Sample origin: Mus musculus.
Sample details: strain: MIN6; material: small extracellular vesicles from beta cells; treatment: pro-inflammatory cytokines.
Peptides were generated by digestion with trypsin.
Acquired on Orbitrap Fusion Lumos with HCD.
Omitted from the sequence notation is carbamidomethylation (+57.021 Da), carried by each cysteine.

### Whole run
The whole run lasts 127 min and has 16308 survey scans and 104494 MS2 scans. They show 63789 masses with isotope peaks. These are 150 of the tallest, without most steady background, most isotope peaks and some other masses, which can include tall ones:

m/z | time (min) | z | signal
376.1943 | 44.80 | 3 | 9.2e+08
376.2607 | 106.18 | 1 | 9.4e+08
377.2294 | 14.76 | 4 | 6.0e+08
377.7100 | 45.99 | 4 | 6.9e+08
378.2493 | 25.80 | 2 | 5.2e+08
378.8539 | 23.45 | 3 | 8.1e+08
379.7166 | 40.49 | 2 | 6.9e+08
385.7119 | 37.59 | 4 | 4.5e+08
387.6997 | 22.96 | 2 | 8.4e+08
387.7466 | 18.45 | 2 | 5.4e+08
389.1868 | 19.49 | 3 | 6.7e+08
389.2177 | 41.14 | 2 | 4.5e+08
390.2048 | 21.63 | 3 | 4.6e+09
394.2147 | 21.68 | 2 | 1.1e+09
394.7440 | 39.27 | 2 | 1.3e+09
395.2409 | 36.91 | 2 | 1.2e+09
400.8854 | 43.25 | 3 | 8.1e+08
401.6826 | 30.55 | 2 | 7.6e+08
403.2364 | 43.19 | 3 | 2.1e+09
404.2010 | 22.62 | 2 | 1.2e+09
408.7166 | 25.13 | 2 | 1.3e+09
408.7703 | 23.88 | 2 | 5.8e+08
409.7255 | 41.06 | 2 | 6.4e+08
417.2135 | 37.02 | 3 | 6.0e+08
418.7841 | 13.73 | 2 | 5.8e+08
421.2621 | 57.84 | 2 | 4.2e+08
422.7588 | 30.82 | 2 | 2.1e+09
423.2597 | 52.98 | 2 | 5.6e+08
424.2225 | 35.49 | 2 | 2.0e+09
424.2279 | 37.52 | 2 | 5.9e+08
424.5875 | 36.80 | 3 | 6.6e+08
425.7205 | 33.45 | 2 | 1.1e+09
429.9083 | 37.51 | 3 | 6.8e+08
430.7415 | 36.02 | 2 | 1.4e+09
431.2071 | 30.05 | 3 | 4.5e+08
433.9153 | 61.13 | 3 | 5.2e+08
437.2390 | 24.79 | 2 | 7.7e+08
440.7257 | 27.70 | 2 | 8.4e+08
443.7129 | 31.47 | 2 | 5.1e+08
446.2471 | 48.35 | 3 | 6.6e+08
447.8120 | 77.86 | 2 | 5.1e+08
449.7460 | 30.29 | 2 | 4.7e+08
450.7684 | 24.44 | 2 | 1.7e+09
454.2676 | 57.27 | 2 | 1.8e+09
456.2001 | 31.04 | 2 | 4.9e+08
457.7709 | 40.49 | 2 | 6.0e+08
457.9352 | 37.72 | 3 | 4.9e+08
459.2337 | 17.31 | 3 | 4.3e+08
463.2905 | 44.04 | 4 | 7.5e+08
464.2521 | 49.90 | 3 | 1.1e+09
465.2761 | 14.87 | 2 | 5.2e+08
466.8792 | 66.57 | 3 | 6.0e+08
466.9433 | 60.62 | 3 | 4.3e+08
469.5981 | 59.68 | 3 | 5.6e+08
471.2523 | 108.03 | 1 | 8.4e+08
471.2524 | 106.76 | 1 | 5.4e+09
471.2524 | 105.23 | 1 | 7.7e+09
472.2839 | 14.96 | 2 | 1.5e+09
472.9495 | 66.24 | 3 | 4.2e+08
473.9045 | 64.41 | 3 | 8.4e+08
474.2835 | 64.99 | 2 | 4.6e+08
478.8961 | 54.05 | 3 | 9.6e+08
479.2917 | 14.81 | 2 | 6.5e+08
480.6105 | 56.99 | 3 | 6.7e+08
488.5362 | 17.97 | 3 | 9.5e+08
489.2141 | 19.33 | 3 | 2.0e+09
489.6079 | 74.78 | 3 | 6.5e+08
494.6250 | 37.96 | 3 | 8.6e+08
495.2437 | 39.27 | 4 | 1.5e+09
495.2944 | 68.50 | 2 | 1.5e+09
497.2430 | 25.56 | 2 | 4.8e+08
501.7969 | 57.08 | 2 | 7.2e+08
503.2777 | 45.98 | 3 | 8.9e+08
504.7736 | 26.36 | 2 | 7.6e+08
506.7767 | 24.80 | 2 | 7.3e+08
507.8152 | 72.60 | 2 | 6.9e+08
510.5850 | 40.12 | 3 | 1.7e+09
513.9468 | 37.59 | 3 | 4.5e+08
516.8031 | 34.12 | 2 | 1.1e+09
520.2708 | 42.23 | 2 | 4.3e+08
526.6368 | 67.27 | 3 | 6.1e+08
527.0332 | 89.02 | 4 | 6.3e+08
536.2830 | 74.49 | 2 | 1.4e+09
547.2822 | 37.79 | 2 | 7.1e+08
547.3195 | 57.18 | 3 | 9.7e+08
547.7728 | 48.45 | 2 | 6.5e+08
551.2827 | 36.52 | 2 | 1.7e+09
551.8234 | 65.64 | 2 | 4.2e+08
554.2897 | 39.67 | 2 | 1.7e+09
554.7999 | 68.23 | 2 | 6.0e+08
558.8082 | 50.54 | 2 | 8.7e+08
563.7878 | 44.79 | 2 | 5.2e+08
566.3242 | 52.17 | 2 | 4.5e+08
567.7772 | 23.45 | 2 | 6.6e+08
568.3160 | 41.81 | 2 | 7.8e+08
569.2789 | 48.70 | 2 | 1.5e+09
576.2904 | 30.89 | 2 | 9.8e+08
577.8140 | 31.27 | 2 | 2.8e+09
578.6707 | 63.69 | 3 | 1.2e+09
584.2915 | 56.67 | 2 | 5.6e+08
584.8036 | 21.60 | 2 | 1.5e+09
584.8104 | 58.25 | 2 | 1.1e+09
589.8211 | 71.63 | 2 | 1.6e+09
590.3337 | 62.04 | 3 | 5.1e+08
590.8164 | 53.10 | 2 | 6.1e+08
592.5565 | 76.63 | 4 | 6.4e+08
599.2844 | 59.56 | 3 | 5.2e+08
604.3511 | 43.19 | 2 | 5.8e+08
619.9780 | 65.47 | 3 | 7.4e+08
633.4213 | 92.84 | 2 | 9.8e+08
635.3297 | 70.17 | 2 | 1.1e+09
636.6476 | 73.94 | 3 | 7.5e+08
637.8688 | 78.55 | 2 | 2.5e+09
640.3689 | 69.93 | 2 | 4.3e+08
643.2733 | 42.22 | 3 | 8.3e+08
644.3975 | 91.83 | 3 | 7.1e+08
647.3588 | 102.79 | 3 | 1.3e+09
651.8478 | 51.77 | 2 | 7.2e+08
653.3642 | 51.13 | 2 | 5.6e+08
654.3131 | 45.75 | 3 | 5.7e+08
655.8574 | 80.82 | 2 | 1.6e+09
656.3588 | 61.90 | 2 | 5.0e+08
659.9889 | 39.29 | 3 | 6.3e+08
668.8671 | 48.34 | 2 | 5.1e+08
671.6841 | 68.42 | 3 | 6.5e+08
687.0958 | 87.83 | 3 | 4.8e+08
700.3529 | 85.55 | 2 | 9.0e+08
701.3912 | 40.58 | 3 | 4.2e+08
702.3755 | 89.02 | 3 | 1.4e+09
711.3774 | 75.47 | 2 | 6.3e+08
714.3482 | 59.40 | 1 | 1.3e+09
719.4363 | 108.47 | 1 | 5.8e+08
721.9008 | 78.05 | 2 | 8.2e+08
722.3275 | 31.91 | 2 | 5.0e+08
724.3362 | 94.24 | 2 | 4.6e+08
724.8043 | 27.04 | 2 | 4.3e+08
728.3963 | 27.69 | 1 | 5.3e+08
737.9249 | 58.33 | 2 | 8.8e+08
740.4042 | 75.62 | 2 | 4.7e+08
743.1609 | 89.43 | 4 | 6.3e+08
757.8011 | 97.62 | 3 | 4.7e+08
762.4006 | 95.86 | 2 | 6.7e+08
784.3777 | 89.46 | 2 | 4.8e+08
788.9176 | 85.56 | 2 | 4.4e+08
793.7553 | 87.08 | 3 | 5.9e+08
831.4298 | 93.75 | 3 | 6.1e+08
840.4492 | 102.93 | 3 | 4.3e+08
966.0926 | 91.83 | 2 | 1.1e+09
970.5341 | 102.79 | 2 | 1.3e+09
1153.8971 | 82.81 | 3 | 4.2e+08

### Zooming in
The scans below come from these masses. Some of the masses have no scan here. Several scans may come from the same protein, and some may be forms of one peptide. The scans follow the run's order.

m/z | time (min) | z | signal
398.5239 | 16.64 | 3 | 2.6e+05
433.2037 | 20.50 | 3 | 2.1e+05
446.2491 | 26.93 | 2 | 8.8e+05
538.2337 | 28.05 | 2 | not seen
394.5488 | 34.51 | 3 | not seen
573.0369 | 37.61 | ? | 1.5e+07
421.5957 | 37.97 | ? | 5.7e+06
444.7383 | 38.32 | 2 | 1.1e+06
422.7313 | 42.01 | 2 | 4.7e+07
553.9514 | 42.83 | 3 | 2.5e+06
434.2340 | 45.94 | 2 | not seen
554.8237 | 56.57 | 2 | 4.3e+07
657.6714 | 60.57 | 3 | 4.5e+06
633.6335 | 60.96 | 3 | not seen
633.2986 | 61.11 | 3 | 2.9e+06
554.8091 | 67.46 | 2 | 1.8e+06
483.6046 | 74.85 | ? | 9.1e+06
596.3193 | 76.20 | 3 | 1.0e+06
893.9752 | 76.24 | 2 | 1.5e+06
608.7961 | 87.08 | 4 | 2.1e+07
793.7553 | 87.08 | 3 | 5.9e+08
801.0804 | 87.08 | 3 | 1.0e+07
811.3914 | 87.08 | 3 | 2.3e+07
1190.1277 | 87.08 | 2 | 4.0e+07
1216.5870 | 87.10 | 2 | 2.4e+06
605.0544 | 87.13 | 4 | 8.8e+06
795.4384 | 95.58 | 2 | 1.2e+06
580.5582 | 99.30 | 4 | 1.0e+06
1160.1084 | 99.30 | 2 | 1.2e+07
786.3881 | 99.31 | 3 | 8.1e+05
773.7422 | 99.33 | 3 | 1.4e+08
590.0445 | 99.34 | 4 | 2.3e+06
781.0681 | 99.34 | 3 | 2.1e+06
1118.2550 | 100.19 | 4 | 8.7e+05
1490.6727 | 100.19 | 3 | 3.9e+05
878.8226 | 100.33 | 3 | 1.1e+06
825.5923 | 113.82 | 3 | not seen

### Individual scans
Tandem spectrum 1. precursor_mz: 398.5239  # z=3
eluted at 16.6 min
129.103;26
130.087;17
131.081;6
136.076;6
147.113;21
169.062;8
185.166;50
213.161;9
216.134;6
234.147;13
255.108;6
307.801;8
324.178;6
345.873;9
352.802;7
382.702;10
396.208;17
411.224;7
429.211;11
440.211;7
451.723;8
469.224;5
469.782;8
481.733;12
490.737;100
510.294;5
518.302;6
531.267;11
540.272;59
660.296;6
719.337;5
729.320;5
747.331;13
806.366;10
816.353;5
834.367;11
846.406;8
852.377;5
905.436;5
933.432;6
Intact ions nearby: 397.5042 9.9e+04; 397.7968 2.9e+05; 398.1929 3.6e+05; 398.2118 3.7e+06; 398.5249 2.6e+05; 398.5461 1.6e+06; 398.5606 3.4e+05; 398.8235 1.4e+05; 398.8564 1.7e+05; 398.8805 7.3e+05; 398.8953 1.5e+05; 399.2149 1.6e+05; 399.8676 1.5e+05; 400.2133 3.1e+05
Proposed peptide: unassigned

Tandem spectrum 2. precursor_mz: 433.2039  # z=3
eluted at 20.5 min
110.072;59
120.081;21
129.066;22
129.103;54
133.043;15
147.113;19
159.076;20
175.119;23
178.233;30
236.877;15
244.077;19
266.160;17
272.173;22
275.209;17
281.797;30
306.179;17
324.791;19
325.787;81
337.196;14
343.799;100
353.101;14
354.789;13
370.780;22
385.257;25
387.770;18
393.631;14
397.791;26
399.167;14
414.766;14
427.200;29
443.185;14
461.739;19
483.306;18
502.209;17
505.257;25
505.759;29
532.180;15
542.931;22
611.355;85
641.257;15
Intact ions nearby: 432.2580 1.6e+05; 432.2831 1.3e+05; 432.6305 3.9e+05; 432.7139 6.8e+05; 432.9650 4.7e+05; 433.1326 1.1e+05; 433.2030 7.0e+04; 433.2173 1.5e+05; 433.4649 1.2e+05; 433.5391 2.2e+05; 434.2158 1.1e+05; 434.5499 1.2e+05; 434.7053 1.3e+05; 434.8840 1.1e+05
Proposed peptide: QCSSSHPEPIR [95%]
Fragment ions: y5 611.36, imm H 110.07, precursor-H2O+++ 427.20, y9++ 13C 505.76, y9++ 505.26, y3 385.26, y1 175.12, y8++ 461.74, y5++ 306.18, imm C(cam) 133.04, b5-H2O 532.18

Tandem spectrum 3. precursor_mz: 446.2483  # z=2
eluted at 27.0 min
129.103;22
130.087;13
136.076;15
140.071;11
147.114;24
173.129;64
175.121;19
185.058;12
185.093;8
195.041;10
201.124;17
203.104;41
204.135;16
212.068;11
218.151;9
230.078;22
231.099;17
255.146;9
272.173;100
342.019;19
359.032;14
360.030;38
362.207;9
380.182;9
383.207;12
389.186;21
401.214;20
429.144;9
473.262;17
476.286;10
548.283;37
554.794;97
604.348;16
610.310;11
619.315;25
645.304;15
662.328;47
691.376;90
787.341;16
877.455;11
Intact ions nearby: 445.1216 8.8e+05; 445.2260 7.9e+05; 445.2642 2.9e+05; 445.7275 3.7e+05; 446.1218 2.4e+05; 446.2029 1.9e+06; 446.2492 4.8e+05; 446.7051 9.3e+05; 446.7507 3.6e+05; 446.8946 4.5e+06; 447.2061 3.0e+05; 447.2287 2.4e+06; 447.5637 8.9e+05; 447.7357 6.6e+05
Proposed peptide: SLSGATVTR [95%]
Fragment ions: y7 691.38, a2 173.13, y1 175.12, b2 201.12, y6 604.35, y4 476.29

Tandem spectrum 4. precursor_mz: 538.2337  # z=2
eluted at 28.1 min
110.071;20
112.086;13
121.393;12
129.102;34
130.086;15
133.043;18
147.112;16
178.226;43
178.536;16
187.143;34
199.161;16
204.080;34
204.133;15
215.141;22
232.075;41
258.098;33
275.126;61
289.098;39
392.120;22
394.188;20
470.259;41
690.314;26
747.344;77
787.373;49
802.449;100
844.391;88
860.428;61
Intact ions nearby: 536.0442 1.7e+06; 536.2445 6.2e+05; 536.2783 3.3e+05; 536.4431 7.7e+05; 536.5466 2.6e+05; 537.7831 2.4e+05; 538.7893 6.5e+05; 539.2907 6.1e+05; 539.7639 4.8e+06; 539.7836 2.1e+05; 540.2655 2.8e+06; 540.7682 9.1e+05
Proposed peptide: CAGPPEMEGK [99%]
Fragment ions: y8 844.39, y7 787.37, b2 232.08, b3 289.10, a2 204.08, y1-H2O 129.10, y6 690.31, y7++ 394.19, a1 133.04, y1 147.11, y1-NH3 130.09, y2 204.13

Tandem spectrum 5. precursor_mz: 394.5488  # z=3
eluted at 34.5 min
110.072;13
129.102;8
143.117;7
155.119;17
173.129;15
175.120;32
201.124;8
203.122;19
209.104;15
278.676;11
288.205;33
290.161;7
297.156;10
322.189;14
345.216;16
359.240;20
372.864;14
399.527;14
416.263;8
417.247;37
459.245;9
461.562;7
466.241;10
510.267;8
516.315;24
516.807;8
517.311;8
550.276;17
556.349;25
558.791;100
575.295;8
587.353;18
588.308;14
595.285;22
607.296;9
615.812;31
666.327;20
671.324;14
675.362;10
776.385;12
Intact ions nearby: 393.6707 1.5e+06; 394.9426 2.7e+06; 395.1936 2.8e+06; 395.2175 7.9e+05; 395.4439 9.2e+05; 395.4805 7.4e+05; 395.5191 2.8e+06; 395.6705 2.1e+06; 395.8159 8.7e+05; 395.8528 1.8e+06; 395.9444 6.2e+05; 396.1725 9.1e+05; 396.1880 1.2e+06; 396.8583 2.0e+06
Proposed peptide: HAVTGEAVELR [99%]
Fragment ions: y3 417.25, y2 288.21, y1 175.12, y4 516.32, b6 595.29, b7 666.33, y5 587.35, b2 209.10, imm H 110.07, b5 466.24, b3-H2O 290.16

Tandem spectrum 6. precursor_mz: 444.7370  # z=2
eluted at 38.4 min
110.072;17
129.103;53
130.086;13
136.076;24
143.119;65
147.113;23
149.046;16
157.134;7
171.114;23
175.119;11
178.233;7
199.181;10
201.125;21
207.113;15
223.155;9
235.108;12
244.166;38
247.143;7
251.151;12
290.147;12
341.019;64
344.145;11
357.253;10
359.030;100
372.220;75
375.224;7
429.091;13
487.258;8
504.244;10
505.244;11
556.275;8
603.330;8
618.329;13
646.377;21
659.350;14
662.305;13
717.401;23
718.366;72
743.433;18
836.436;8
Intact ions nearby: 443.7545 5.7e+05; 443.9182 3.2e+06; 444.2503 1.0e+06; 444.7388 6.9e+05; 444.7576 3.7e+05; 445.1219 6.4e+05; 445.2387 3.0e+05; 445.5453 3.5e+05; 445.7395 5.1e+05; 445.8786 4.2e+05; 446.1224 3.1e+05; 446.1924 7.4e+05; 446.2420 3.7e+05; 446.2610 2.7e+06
Proposed peptide: AVDIDVEK [95%]
Fragment ions: y6 718.37, a2 143.12, y1-H2O 129.10, b2 171.11, y1 147.11, y1-NH3 130.09, int DID 344.15, y5 603.33, y3 375.22

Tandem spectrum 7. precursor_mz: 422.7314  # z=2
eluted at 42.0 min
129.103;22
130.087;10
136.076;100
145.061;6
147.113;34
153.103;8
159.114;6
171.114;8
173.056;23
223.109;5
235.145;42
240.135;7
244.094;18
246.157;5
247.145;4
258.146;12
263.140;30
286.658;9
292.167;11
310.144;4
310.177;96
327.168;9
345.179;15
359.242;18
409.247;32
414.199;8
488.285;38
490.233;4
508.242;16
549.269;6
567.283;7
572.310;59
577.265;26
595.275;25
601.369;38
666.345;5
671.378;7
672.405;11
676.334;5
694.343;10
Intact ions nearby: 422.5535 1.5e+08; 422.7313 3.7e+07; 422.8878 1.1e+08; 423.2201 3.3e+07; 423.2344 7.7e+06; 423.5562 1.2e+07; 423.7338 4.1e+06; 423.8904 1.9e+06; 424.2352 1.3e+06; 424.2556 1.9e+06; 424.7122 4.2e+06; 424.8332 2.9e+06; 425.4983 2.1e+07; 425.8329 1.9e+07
Proposed peptide: DGALELAR [99%]
Fragment ions: y5 601.37, y4 488.29, b2 173.06, b3 244.09, y3 359.24, y6 672.41, a2 145.06, y2 246.16
Likely interfering peptide: KESYSVYVYK (3+), giving y1 147.11, b2 258.15, y2 310.18, b3 345.18, y3 409.25, b4 508.24, y4 572.31, b5 595.28, y5 671.38, b6 694.34

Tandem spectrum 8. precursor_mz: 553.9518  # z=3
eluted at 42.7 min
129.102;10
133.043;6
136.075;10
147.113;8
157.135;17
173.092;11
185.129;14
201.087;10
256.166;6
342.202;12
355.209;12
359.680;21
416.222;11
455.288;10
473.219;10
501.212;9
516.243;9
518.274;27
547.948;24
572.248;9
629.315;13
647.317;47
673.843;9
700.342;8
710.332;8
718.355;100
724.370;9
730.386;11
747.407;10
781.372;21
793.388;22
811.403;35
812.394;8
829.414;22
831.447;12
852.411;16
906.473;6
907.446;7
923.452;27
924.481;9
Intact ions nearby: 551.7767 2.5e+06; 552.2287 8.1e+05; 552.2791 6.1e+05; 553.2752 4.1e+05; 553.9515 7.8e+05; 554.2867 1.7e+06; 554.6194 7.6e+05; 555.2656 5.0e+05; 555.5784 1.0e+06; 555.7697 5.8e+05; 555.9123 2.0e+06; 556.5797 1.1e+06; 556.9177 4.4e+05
Proposed peptide: EALKEGGGSLAEYHAK [99%]
Fragment ions: y6 718.36, y5 647.32, b9-H2O 811.40, y4 518.27, precursor-H2O+++ 547.95, b9 829.41, y6++ 359.68, int AL-CO 157.14, int AL 185.13, y5-H2O 629.32, y7 831.45, y3 355.21, y7++ 416.22, y14++ 730.39, a2 173.09, b2 201.09, imm Y 136.08, y1-H2O 129.10, y13++ 673.84, b8-H2O 724.37, b10-H2O 924.48, int AEYH 501.21, b9-NH3 812.39, y1 147.11, y6-H2O 700.34

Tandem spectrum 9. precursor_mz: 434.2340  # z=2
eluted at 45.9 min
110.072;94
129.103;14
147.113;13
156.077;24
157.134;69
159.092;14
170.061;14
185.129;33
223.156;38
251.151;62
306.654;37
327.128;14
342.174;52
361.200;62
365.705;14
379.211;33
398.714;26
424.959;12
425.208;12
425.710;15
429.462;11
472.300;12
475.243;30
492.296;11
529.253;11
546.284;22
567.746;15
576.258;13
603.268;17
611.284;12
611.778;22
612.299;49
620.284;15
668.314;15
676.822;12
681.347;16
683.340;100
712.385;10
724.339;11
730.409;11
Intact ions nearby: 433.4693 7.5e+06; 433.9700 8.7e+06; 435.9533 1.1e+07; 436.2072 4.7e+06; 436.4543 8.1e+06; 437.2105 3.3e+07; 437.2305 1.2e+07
Proposed peptide: ALAHRYH [98%]
Fragment ions: y5 683.34, imm H 110.07, a2 157.13, y5++ 342.17, y4 612.30, y4++ 306.65, b2 185.13, y3 475.24, y6++ 398.71, y1 156.08, b6 712.39

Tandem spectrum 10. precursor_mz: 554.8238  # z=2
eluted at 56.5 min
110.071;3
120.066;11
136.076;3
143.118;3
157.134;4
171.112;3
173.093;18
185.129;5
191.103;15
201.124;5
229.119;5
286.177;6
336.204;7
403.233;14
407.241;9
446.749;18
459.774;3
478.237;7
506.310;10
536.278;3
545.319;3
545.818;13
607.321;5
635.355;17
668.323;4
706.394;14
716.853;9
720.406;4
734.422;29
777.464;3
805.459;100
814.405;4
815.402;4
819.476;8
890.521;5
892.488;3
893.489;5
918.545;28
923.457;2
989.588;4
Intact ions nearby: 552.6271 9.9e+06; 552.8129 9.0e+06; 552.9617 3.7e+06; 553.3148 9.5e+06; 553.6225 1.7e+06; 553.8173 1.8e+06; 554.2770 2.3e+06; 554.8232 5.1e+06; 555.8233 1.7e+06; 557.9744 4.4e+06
Proposed peptide: VVHAVEVALAT [99%]
Fragment ions: b8 805.46, b7 734.42, b9 918.55, y2-H2O 173.09, y9-H2O++ 446.75, b6 635.36, y2 191.10, b8++ 403.23, precursor-H2O++ 545.82, y1 120.07, b5 506.31, b4 407.24, b3 336.20, y3-H2O 286.18, int VE-CO 201.12, int VE 229.12, int AL 185.13, int AL-CO 157.13, b10 989.59, int AV-CO 143.12, a8 777.46, y9-H2O 892.49, int AV 171.11, b9++ 459.77, imm H 110.07

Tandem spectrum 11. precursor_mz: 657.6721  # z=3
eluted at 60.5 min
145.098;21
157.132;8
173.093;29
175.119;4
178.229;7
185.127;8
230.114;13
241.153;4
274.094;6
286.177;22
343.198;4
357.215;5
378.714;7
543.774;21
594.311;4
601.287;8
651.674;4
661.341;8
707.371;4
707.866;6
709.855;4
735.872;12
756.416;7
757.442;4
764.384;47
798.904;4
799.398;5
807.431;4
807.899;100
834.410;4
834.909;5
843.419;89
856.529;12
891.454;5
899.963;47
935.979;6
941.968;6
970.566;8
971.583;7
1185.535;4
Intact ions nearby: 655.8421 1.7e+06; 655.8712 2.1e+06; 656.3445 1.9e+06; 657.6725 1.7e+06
Proposed peptide: TALASGGVLDASGDYRVYR [99%]
Fragment ions: y15++ 807.90, y16++ 843.42, y17++ 899.96, y14++ 764.38, b2 173.09, b3 286.18, a2 145.10, y9++ 543.77, y13++ 735.87, y10++ 601.29, int AL 185.13, int AL-CO 157.13, y5++ 378.71, y5 756.42, b4 357.22, y16-NH3++ 834.91, y17-NH3++ 891.45, y15-H2O++ 13C 799.40, y15-H2O++ 798.90, y16-H2O++ 834.41, precursor-H2O+++ 651.67, y1 175.12, int ALAS 343.20

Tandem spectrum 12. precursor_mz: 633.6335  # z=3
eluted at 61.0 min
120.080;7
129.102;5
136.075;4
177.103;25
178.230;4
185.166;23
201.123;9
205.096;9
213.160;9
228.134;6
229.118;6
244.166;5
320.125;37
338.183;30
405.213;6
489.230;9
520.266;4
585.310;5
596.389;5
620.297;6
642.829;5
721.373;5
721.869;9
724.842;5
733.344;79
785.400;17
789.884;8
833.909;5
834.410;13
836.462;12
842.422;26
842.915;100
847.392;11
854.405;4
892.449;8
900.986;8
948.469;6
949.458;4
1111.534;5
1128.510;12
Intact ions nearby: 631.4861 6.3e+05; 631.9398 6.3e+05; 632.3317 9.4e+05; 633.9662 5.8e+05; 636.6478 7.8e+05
Proposed peptide: GFDLPEQEQCLKDYR picked at isotope +1 [99%]
Fragment ions: y11++ 733.34, b3 320.13, y2 338.18, a2 177.10, y13++ 847.39, int DL-CO 201.12, b2 205.10, y12++ 789.88, imm F 120.08, y9++ 620.30, int DL 229.12, y8 1111.53, imm Y 136.08, y6 854.41

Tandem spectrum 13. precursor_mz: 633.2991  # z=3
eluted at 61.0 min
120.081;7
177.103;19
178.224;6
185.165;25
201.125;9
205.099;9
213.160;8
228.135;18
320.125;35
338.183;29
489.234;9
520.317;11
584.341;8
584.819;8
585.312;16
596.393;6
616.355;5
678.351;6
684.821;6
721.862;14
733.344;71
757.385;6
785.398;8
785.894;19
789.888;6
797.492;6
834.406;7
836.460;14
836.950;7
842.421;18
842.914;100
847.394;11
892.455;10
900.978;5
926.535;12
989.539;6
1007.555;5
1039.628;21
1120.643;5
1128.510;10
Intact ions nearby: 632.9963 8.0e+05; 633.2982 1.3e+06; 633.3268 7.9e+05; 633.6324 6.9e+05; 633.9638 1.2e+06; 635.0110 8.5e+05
Proposed peptide: GFDLPEQEQCLKDYR [90%]
Fragment ions: y11++ 733.34, b3 320.13, y2 338.18, a2 177.10, y13++ 847.39, b2 205.10, imm F 120.08, y12++ 789.89, y10++ 684.82
Likely interfering peptide: VQIEHISSLIK (2+), giving b2 228.14, y7 797.49, y8 926.54, b9 1007.56, b10 1120.64

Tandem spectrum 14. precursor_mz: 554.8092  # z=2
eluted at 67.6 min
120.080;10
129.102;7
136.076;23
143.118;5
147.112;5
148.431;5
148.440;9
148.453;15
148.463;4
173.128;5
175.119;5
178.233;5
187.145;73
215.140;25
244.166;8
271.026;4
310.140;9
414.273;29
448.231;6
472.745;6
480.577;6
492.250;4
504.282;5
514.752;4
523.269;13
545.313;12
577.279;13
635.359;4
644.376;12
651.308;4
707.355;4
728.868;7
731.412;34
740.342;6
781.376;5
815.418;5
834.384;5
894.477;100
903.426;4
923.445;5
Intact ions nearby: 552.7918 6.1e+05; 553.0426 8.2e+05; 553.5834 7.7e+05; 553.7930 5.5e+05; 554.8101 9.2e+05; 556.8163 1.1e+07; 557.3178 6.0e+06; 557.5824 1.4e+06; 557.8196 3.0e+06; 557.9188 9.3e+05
Proposed peptide: TLYSVMPGLK [99%]
Fragment ions: y8 894.48, a2 187.15, y7 731.41, y4 414.27, b2 215.14, imm Y 136.08, y6 644.38, y5 545.31, y1-H2O 129.10, y9++ 504.28, y1 147.11

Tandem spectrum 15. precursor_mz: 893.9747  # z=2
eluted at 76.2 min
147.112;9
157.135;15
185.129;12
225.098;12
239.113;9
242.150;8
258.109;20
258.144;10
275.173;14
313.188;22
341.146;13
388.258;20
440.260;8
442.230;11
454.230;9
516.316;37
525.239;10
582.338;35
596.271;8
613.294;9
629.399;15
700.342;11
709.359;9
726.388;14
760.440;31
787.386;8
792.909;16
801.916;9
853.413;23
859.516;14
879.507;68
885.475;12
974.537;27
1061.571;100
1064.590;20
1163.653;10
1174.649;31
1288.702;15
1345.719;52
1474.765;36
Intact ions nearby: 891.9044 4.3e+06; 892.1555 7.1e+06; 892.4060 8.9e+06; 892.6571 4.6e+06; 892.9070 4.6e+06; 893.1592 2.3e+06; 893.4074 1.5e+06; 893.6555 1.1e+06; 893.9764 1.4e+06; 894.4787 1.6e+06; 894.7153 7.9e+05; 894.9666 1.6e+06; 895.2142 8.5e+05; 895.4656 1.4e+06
Proposed peptide: ALQEGNLSDVMIQIQK [99%]
Fragment ions: y9 1061.57, y12 1345.72, y4 516.32, y13 1474.77, y10 1174.65, y6 760.44, y8 974.54, b3 313.19, y3 388.26, int QE 258.11, y14-H2O++ 792.91, y11 1288.70, y5 629.40, a2 157.14, y2 275.17, b7 726.39, y7 859.52, b2 185.13, b4 442.23, y2-NH3 258.14, y14++ 801.92, b7-NH3 709.36, b6 613.29, y1 147.11, b6-NH3 596.27, int LQ 242.15

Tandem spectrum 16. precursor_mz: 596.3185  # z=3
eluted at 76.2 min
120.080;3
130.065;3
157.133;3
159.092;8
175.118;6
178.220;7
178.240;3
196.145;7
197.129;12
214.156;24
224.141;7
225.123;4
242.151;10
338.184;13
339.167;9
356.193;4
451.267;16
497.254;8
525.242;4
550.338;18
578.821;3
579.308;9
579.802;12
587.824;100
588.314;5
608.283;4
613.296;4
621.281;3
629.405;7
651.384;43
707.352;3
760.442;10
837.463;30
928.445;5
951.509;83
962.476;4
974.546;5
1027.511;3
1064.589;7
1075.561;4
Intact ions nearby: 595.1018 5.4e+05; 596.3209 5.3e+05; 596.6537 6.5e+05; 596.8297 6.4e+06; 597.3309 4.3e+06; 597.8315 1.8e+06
The same neutral mass as scan 15, at another charge and at about the same time. The peaks in common include scan 15's b6, y5, y6 and y8.
Proposed peptide: ALQEGNLSDVMIQIQK [90%]
Fragment ions: y10++ 587.82, y6 760.44, y10-NH3++ 579.31, y5 629.41, y8 974.55, b9 928.45, b6 613.30, a2 157.13, y10-H2O++ 578.82, b10 1027.51
Likely interfering peptide: QINWTVLYR (2+), giving y1 175.12, b2 242.15, y2 338.18, b3 356.19, y3 451.27, y4 550.34, y5 651.38, y6 837.46, y7 951.51, y8 1064.59

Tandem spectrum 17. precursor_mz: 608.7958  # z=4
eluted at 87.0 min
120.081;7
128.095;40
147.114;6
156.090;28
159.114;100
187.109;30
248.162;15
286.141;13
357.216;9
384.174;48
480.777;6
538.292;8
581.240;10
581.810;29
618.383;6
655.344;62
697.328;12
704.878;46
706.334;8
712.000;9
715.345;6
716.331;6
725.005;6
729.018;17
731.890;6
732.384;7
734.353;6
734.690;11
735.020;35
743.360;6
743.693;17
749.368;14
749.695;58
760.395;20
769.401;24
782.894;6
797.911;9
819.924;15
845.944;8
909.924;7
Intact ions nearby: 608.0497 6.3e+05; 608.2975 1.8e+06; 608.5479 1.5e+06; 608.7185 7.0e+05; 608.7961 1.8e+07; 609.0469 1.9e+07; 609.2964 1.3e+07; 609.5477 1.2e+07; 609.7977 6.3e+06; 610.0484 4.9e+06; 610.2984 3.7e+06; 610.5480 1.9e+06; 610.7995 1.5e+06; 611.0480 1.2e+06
Proposed peptide: SVLGDVGITEVFSDRADLSGITK with an iron(III) ion in place of three protons (+52.911 Da); the site is not settled [90%]
Fragment ions: a2 159.11, y12++ 655.34, y13++ 704.88, b2 187.11, y11++ 581.81, y14++ 769.40, y14-H2O++ 760.40, y15++ 819.92, y2 248.16, b4 357.22, y10++ 538.29, imm F 120.08, y9++ 480.78, y1 147.11, y6 618.38

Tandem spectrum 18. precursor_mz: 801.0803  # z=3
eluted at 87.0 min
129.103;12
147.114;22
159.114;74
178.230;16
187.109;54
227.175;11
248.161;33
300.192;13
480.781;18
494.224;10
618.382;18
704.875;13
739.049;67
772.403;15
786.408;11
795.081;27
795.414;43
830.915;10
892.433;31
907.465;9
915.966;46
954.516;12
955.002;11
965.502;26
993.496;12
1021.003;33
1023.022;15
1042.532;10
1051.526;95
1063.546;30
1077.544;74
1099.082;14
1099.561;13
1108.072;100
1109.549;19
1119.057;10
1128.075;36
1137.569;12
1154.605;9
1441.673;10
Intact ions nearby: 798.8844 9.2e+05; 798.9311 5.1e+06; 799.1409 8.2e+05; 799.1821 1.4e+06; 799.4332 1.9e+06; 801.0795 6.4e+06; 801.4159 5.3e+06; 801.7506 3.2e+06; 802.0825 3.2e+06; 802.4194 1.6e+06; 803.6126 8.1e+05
Compared with scan 17, the neutral mass is about 30.94 Da lighter. Recurring here: scan 17's b2, y1, y2, y6, y9++ and y13++.
Proposed peptide: SVLGDVGITEVFSDRADLSGITK with a sodium ion in place of a proton (+21.982 Da) (unlocalised) [90%]
Fragment ions: y21++ 1108.07, y20++ 1051.53, b21++ 1077.54, a2 159.11, y21+++ 739.05, b2 187.11, y17++ 915.97, precursor-NH3+++ 795.41, b22++ 1128.08, y2 248.16, b20++ 1021.00, b17++ 892.43, precursor-H2O+++ 795.08, y18++ 965.50, y1 147.11, y9++ 480.78, y6 618.38, y19++ 1023.02, b3 300.19, y21-NH3++ 1099.56, y13++ 704.88, y1-H2O 129.10, b10 993.50, y20-H2O++ 1042.53, b14 1441.67, b22-H2O++ 1119.06, y15++ 830.92, y17-NH3++ 907.47

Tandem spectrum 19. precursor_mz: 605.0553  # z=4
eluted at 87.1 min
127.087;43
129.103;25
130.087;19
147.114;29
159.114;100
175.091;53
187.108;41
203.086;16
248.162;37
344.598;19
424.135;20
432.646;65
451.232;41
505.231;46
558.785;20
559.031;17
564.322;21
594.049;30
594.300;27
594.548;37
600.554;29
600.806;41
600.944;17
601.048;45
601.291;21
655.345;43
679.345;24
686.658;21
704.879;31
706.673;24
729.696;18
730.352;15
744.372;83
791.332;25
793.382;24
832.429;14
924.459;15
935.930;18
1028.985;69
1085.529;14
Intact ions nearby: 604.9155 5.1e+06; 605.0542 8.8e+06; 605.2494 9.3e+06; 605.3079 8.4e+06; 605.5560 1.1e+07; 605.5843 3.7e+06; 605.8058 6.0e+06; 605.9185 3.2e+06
Proposed peptide: SVLGDVGITEVFSDRADLSGITK with a calcium ion in place of two protons (+37.947 Da) (unlocalised) [40%] / something unlisted [60%]
Fragment ions: a2 159.11, y21+++ 744.37, b20++ 1028.99, y12++ 655.35, precursor-H2O++++ 13C 600.81, b2 187.11, y2 248.16, y13++ 704.88, precursor-H2O++++ 600.55, y1 147.11, y1-H2O 129.10, y20+++ 706.67, y1-NH3 130.09, b21++ 1085.53

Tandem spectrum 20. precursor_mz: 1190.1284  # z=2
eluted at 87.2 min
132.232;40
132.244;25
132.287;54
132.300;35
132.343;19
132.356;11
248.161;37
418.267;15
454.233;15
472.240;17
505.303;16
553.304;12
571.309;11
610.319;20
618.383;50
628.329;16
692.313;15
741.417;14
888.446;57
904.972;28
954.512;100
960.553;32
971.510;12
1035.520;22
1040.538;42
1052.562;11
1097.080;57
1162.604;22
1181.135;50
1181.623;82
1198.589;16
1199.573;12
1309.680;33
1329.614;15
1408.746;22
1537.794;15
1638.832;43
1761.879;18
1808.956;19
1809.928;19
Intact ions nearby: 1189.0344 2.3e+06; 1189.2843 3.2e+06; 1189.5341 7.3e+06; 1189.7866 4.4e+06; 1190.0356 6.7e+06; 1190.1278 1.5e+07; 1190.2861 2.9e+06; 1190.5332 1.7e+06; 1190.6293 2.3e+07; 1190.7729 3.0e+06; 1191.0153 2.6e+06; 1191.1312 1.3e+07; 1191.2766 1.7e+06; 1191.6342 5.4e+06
Relative to scan 18, the neutral mass is about 21.98 Da lighter. The peaks in common include scan 18's y2 and y6. Shifted by that mass, divided by the ion's charge: that scan's b10 to 971.51, y17++ to 904.97, y18++ to 954.51, y20++ to 1040.54, y21++ to 1097.08.
Proposed peptide: SVLGDVGITEVFSDRADLSGITK [99%]
Fragment ions: y18++ 954.51, precursor-NH3++ 1181.62, y21++ 1097.08, precursor-H2O++ 1181.14, y6 618.38, y15 1638.83, y20++ 1040.54, y2 248.16, y12 1309.68, y9 960.55, y17++ 904.97, y13 1408.75, y11 1162.60, b7-H2O 610.32, y17 1808.96, b17 1761.88, b5 472.24, b7 628.33, y5 505.30, y4 418.27, b5-H2O 454.23, y14 1537.79, b8 741.42, b10 971.51, b6-H2O 553.30, b6 571.31, b11-H2O 1052.56

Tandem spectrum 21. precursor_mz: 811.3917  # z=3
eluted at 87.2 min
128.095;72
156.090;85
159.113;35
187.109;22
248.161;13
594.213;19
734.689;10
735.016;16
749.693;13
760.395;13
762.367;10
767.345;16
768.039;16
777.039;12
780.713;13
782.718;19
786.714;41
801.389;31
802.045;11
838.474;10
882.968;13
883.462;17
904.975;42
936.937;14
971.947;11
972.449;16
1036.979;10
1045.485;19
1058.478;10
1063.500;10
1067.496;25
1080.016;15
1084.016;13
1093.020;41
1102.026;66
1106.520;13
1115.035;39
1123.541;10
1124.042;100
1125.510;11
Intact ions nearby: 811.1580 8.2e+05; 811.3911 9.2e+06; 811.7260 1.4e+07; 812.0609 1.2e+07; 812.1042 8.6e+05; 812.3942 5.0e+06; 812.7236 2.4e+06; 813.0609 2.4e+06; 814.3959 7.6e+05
Proposed peptide: unidentified

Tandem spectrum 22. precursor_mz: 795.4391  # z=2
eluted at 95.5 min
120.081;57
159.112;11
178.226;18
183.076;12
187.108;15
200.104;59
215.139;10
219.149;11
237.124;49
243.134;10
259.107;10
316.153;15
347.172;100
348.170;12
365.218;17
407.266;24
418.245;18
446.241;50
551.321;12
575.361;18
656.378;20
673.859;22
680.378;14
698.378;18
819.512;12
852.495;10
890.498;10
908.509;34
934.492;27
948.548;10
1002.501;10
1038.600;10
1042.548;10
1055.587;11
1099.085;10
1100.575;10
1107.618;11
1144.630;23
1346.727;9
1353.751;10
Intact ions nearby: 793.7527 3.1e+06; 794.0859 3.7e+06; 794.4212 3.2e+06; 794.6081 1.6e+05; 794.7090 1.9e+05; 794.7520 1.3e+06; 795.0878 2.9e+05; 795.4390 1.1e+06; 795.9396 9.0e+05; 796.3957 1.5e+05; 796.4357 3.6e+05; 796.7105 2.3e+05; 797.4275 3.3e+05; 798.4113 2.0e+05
Proposed peptide: AQFVPLPVSVSVEFA [90%]
Fragment ions: b3 347.17, b2 200.10, imm F 120.08, b4 446.24, y2 237.12, y9 934.49, int VPLP 407.27, y11 1144.63, b6 656.38, a4 418.25, int VS 187.11, int SVE 316.15, b2-NH3 183.08, int VS-CO 159.11, b11-H2O 1107.62, b13 1353.75, b8 852.50, b10 1038.60

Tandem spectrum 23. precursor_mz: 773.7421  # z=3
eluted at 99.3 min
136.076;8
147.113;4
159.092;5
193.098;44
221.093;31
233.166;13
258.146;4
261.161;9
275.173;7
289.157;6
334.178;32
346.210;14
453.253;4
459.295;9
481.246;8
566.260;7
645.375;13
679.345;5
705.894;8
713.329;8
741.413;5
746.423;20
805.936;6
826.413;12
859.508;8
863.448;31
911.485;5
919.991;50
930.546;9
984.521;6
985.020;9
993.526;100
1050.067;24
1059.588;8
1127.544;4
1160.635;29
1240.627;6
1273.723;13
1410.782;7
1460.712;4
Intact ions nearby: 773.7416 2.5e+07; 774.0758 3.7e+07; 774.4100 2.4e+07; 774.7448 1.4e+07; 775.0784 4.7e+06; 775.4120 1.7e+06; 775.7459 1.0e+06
Proposed peptide: GYIFIDEAHITEALTWLAQK [99%]
Fragment ions: y17++ 993.53, y16++ 919.99, a2 193.10, b3 334.18, y15++ 863.45, b2 221.09, y10 1160.64, y18++ 1050.07, y6 746.42, y3 346.21, int IF-CO 233.17, y11 1273.72, y5 645.38, y4 459.30, int IF 261.16, y8 930.55, y17-NH3++ 985.02, y7 859.51, y12++ 705.89, b4 481.25, y9 1059.59, imm Y 136.08, y12 1410.78, y2 275.17, y17-H2O++ 984.52, y14++ 805.94, imm W 159.09, y16-NH3++ 911.49, y13++ 741.41, b13 1460.71, y2-NH3 258.15, y1 147.11, a4 453.25

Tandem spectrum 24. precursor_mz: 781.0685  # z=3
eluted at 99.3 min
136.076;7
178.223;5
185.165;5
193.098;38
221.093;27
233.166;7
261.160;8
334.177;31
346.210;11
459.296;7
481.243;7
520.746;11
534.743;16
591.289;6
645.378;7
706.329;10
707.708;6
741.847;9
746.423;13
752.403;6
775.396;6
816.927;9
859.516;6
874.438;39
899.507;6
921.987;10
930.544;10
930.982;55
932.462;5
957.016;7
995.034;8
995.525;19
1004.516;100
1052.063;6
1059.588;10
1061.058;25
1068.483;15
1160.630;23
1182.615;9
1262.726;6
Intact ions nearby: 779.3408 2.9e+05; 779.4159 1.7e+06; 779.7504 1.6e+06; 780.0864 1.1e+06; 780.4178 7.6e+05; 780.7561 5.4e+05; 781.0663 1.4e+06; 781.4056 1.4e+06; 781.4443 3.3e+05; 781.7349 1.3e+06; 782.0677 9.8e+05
Compared with scan 23, the neutral mass is about 21.98 Da heavier. The peaks in common include that scan's y3, y4, y5, y6, y7, y8, y9 and y10. Shifted by that mass, divided by the ion's charge: scan 23's y14++ to 816.93, y15++ to 874.44, y16++ to 930.98, y17++ to 1004.52, y18++ to 1061.06.
Proposed peptide: GYIFIDEAHITEALTWLAQK plus a sodium ion in place of a proton (+21.982 Da), site not determined [90%]
Fragment ions: y17++ 1004.52, y16++ 930.98, y15++ 874.44, a2 193.10, b3 334.18, b2 221.09, y18++ 1061.06, y10 1160.63, y17-H2O++ 995.53, b9++ 534.74, b9 1068.48, y6 746.42, y3 346.21, y16-H2O++ 921.99, y9 1059.59, b12++ 706.33, y8 930.54, y14++ 816.93, b13++ 741.85, int IF 261.16, y4 459.30, int IF-CO 233.17, b4 481.24, y5 645.38, imm Y 136.08, y7 859.52, b10++ 591.29, precursor-NH3+++ 775.40, y18+++ 707.71, y18-H2O++ 1052.06

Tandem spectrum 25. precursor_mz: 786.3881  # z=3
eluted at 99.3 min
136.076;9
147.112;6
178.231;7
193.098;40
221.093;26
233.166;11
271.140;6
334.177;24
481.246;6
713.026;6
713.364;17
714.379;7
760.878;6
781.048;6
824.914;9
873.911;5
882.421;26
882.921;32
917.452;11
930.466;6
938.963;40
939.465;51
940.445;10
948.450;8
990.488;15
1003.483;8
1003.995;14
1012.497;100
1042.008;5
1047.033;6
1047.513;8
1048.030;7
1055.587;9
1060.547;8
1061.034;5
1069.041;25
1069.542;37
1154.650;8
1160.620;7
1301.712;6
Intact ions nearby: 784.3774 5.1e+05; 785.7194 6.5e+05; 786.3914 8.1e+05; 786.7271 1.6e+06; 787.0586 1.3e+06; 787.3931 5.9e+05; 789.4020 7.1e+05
Proposed peptide: GYIFIDEAHITEALTWLAQK with a calcium ion in place of two protons (+37.947 Da) (unlocalised) [40%] / something unlisted [60%]
Fragment ions: y17++ 1012.50, y16++ 13C 939.47, a2 193.10, y16++ 938.96, y18++ 13C 1069.54, y15++ 13C 882.92, b2 221.09, y15++ 882.42, y18++ 1069.04, b3 334.18, y14++ 824.91, imm Y 136.08, y17-H2O++ 1003.48, y18+++ 713.03, b4 481.25, y1 147.11, y15-NH3++ 873.91, b18++ 1042.01

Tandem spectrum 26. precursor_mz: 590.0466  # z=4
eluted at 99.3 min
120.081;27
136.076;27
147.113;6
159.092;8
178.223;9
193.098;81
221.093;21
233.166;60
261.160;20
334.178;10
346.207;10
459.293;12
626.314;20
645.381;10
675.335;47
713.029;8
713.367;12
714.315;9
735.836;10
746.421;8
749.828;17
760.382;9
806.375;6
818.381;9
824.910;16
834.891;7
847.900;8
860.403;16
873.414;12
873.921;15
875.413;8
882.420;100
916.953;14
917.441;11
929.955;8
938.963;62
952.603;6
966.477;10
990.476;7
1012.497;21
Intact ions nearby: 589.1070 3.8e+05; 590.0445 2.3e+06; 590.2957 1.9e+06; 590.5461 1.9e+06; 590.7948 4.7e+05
Relative to scan 23, the neutral mass is about 37.95 Da heavier. The peaks in common include that scan's b2, b3, y1, y3, y4 and y6. Shifted by that mass, divided by the ion's charge: scan 23's y13++ to 760.38, y14++ to 824.91, y15++ to 882.42, y16++ to 938.96, y17++ to 1012.50.
Proposed peptide: GYIFIDEAHITEALTWLAQK with a potassium ion in place of a proton (+37.956 Da) (unlocalised) [90%]
Fragment ions: y15++ 882.42, a2 193.10, y16++ 938.96, int IF-CO 233.17, y17+++ 675.34, imm Y 136.08, imm F 120.08, b2 221.09, y17++ 1012.50, int IF 261.16, y16+++ 626.31, b13++ 749.83, y14++ 824.91, y15-NH3++ 873.92, y4 459.29, y18+++ 13C 713.37, y15-H2O++ 873.41, b3 334.18, y3 346.21, y13++ 760.38, b12++ 714.32, y16-H2O++ 929.96, y6 746.42, b15-H2O++ 847.90, imm W 159.09, y18+++ 713.03, y1 147.11, b14++ 806.38

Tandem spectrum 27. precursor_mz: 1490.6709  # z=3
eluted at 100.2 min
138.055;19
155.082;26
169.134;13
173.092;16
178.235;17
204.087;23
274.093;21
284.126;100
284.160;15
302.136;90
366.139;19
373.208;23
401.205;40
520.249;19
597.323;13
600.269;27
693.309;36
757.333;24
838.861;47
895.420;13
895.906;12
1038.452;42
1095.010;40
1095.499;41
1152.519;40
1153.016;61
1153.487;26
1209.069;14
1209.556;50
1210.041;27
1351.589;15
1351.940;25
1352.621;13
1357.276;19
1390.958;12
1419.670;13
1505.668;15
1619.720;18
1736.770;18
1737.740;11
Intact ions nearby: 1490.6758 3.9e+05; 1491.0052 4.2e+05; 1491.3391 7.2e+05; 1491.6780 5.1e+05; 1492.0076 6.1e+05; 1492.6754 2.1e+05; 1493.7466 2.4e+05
Proposed peptide: ATEVPVSWESFNNGDCFILDLGNDIYQWCGSSSNRFER [90%]
Fragment ions: b3-H2O 284.13, b3 302.14, y19++ 13C 1153.02, y13++ 838.86, y17++ 1038.45, y18++ 1095.01, y19++ 1152.52, b4 401.21, y11++ 693.31, y10++ 600.27, b2-H2O 155.08, y12++ 757.33, a4 373.21, y9++ 520.25, b2 173.09, int PVS 284.16, y20++ 1209.07, y14++ 895.42, b6 597.32

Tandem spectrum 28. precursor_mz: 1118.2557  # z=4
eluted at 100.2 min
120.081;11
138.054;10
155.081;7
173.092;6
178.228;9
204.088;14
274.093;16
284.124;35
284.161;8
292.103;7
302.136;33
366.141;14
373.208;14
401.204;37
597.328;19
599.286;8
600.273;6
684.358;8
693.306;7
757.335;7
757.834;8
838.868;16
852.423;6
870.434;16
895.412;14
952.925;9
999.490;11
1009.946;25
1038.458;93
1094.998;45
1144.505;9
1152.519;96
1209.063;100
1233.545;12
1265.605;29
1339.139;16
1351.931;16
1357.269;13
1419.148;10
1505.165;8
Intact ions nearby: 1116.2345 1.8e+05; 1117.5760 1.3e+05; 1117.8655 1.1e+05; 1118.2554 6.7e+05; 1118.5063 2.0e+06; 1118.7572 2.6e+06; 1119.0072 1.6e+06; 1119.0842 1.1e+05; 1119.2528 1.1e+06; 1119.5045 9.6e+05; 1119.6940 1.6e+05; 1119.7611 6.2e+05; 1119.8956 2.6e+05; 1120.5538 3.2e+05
The same neutral mass as scan 27, in a different charge state and at about the same time. Recurring here: scan 27's y11++, y12++, y13++, y14++, y17++, y18++, y19++ and y20++.
Proposed peptide: ATEVPVSWESFNNGDCFILDLGNDIYQWCGSSSNRFER [99%]
Fragment ions: y20++ 1209.06, y19++ 1152.52, y17++ 1038.46, y18++ 1095.00, b4 401.20, b3-H2O 284.12, b3 302.14, y21++ 1265.61, y16++ 1009.95, b6 597.33, y13++ 838.87, y22++ 1339.14, b8 870.43, y14++ 895.41, a4 373.21, y34+++ 1357.27, b9 999.49, imm F 120.08, y23++ 1419.15, y15++ 952.93, b7 684.36, int PVSWE 599.29, y25++ 1505.17, y12++ 13C 757.83, int PVS 284.16, y11++ 693.31, b2-H2O 155.08, y12++ 757.34, b8-H2O 852.42, b2 173.09, y10++ 600.27

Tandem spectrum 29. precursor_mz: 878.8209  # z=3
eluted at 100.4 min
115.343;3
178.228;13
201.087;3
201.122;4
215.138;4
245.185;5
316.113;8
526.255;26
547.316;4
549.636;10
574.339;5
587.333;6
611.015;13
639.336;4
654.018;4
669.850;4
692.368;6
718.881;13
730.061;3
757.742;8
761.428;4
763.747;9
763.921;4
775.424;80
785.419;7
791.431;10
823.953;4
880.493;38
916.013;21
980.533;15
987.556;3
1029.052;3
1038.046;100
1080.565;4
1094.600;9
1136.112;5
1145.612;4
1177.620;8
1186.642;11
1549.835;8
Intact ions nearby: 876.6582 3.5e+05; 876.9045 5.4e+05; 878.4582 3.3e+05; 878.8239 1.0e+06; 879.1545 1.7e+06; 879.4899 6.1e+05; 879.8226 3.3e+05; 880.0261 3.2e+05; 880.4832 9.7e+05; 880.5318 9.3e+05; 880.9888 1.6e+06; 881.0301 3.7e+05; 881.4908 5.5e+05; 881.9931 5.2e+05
Proposed peptide: FAQKVPTAHLEDVLPLAEDITTIL [90%]
Fragment ions: b19++ 1038.05, b14++ 775.42, b16++ 880.49, int PLAED 526.26, b17++ 916.01, b9 980.53, b13++ 718.88, b22-H2O++ 1186.64, b20++ 1094.60, int AED 316.11, b14 1549.84, b5 574.34, b21-H2O++ 1136.11, y2 245.19, int PLAEDI 639.34, b15++ 823.95, int IT 215.14, b10++ 547.32, int AE 201.09, b19-H2O++ 1029.05

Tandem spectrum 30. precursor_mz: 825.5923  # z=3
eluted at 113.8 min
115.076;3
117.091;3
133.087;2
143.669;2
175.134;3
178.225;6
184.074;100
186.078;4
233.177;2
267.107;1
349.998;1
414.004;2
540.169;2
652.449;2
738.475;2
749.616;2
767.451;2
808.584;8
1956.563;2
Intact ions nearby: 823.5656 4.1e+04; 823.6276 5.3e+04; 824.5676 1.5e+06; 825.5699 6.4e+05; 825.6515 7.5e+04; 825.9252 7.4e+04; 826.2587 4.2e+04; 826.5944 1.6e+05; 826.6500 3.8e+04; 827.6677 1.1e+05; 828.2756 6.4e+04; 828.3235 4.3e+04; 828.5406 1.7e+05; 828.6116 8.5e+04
Proposed peptide: no reliable match

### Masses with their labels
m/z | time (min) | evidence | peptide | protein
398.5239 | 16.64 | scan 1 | not assigned | -
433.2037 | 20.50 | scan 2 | QCSSSHPEPIR | Pik3c2a
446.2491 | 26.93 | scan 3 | SLSGATVTR | Pik3c2a
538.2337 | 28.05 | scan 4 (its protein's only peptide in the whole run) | CAGPPEMEGK | Slit1 (rests on one peptide)
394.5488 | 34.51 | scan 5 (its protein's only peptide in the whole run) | HAVTGEAVELR | Prxl2b (rests on one peptide)
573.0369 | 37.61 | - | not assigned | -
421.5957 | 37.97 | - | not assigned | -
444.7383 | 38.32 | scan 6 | AVDIDVEK | Pik3c2a
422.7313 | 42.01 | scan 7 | DGALELAR | -
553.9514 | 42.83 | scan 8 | EALKEGGGSLAEYHAK | -
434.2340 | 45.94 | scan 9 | ALAHRYH | -
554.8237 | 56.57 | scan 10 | VVHAVEVALAT | -
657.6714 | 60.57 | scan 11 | TALASGGVLDASGDYRVYR | -
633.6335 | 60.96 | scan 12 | GFDLPEQEQCLKDYR picked at isotope +1 | Ifi47
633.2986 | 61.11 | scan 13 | GFDLPEQEQCLKDYR | Ifi47
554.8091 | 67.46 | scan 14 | TLYSVMPGLK | -
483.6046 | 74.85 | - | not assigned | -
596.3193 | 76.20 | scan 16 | ALQEGNLSDVMIQIQK | Ifi47
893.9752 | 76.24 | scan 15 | ALQEGNLSDVMIQIQK | Ifi47
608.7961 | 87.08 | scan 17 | SVLGDVGITEVFSDRADLSGITK with an iron(III) ion in place of three protons (+52.911 Da) (unlocalised) | -
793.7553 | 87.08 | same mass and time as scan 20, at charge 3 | SVLGDVGITEVFSDRADLSGITK | -
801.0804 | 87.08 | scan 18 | SVLGDVGITEVFSDRADLSGITK plus a sodium ion in place of a proton (+21.982 Da), site not determined | -
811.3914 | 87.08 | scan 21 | not assigned | -
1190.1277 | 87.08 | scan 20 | SVLGDVGITEVFSDRADLSGITK | -
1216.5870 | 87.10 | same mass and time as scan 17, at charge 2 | SVLGDVGITEVFSDRADLSGITK, carrying an iron(III) ion in place of three protons (+52.911 Da) at an undetermined site | -
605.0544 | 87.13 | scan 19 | SVLGDVGITEVFSDRADLSGITK with a calcium ion in place of two protons (+37.947 Da); the site is not settled (only a guess) | -
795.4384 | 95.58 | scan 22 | AQFVPLPVSVSVEFA | -
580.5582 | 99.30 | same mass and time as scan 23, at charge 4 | GYIFIDEAHITEALTWLAQK | -
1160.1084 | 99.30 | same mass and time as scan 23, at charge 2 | GYIFIDEAHITEALTWLAQK | -
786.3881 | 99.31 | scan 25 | GYIFIDEAHITEALTWLAQK and a calcium ion in place of two protons (+37.947 Da), position not fixed by the fragments (only a guess) | -
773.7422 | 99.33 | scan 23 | GYIFIDEAHITEALTWLAQK | -
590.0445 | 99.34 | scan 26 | GYIFIDEAHITEALTWLAQK plus a potassium ion in place of a proton (+37.956 Da), site not determined | -
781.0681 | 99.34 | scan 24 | GYIFIDEAHITEALTWLAQK with a sodium ion in place of a proton (+21.982 Da); the site is not settled | -
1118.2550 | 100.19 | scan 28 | ATEVPVSWESFNNGDCFILDLGNDIYQWCGSSSNRFER | -
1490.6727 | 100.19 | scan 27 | ATEVPVSWESFNNGDCFILDLGNDIYQWCGSSSNRFER | -
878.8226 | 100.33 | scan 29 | FAQKVPTAHLEDVLPLAEDITTIL | -
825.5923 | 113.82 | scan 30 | not assigned | -

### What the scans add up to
- Scans 2, 3 and 6: 3 peptides of Phosphatidylinositol 4-phosphate 3-kinase C2 domain-containing subunit alpha (Pik3c2a, Q61194). These scans cover residues 12-22, 87-94 and 328-336 of its 1686 residues.
- Scans 12, 13, 15 and 16: 2 peptides of GTP-binding protein (Ifi47, Q61635). These scans cover residues 50-65 and 308-322 of its 420 residues.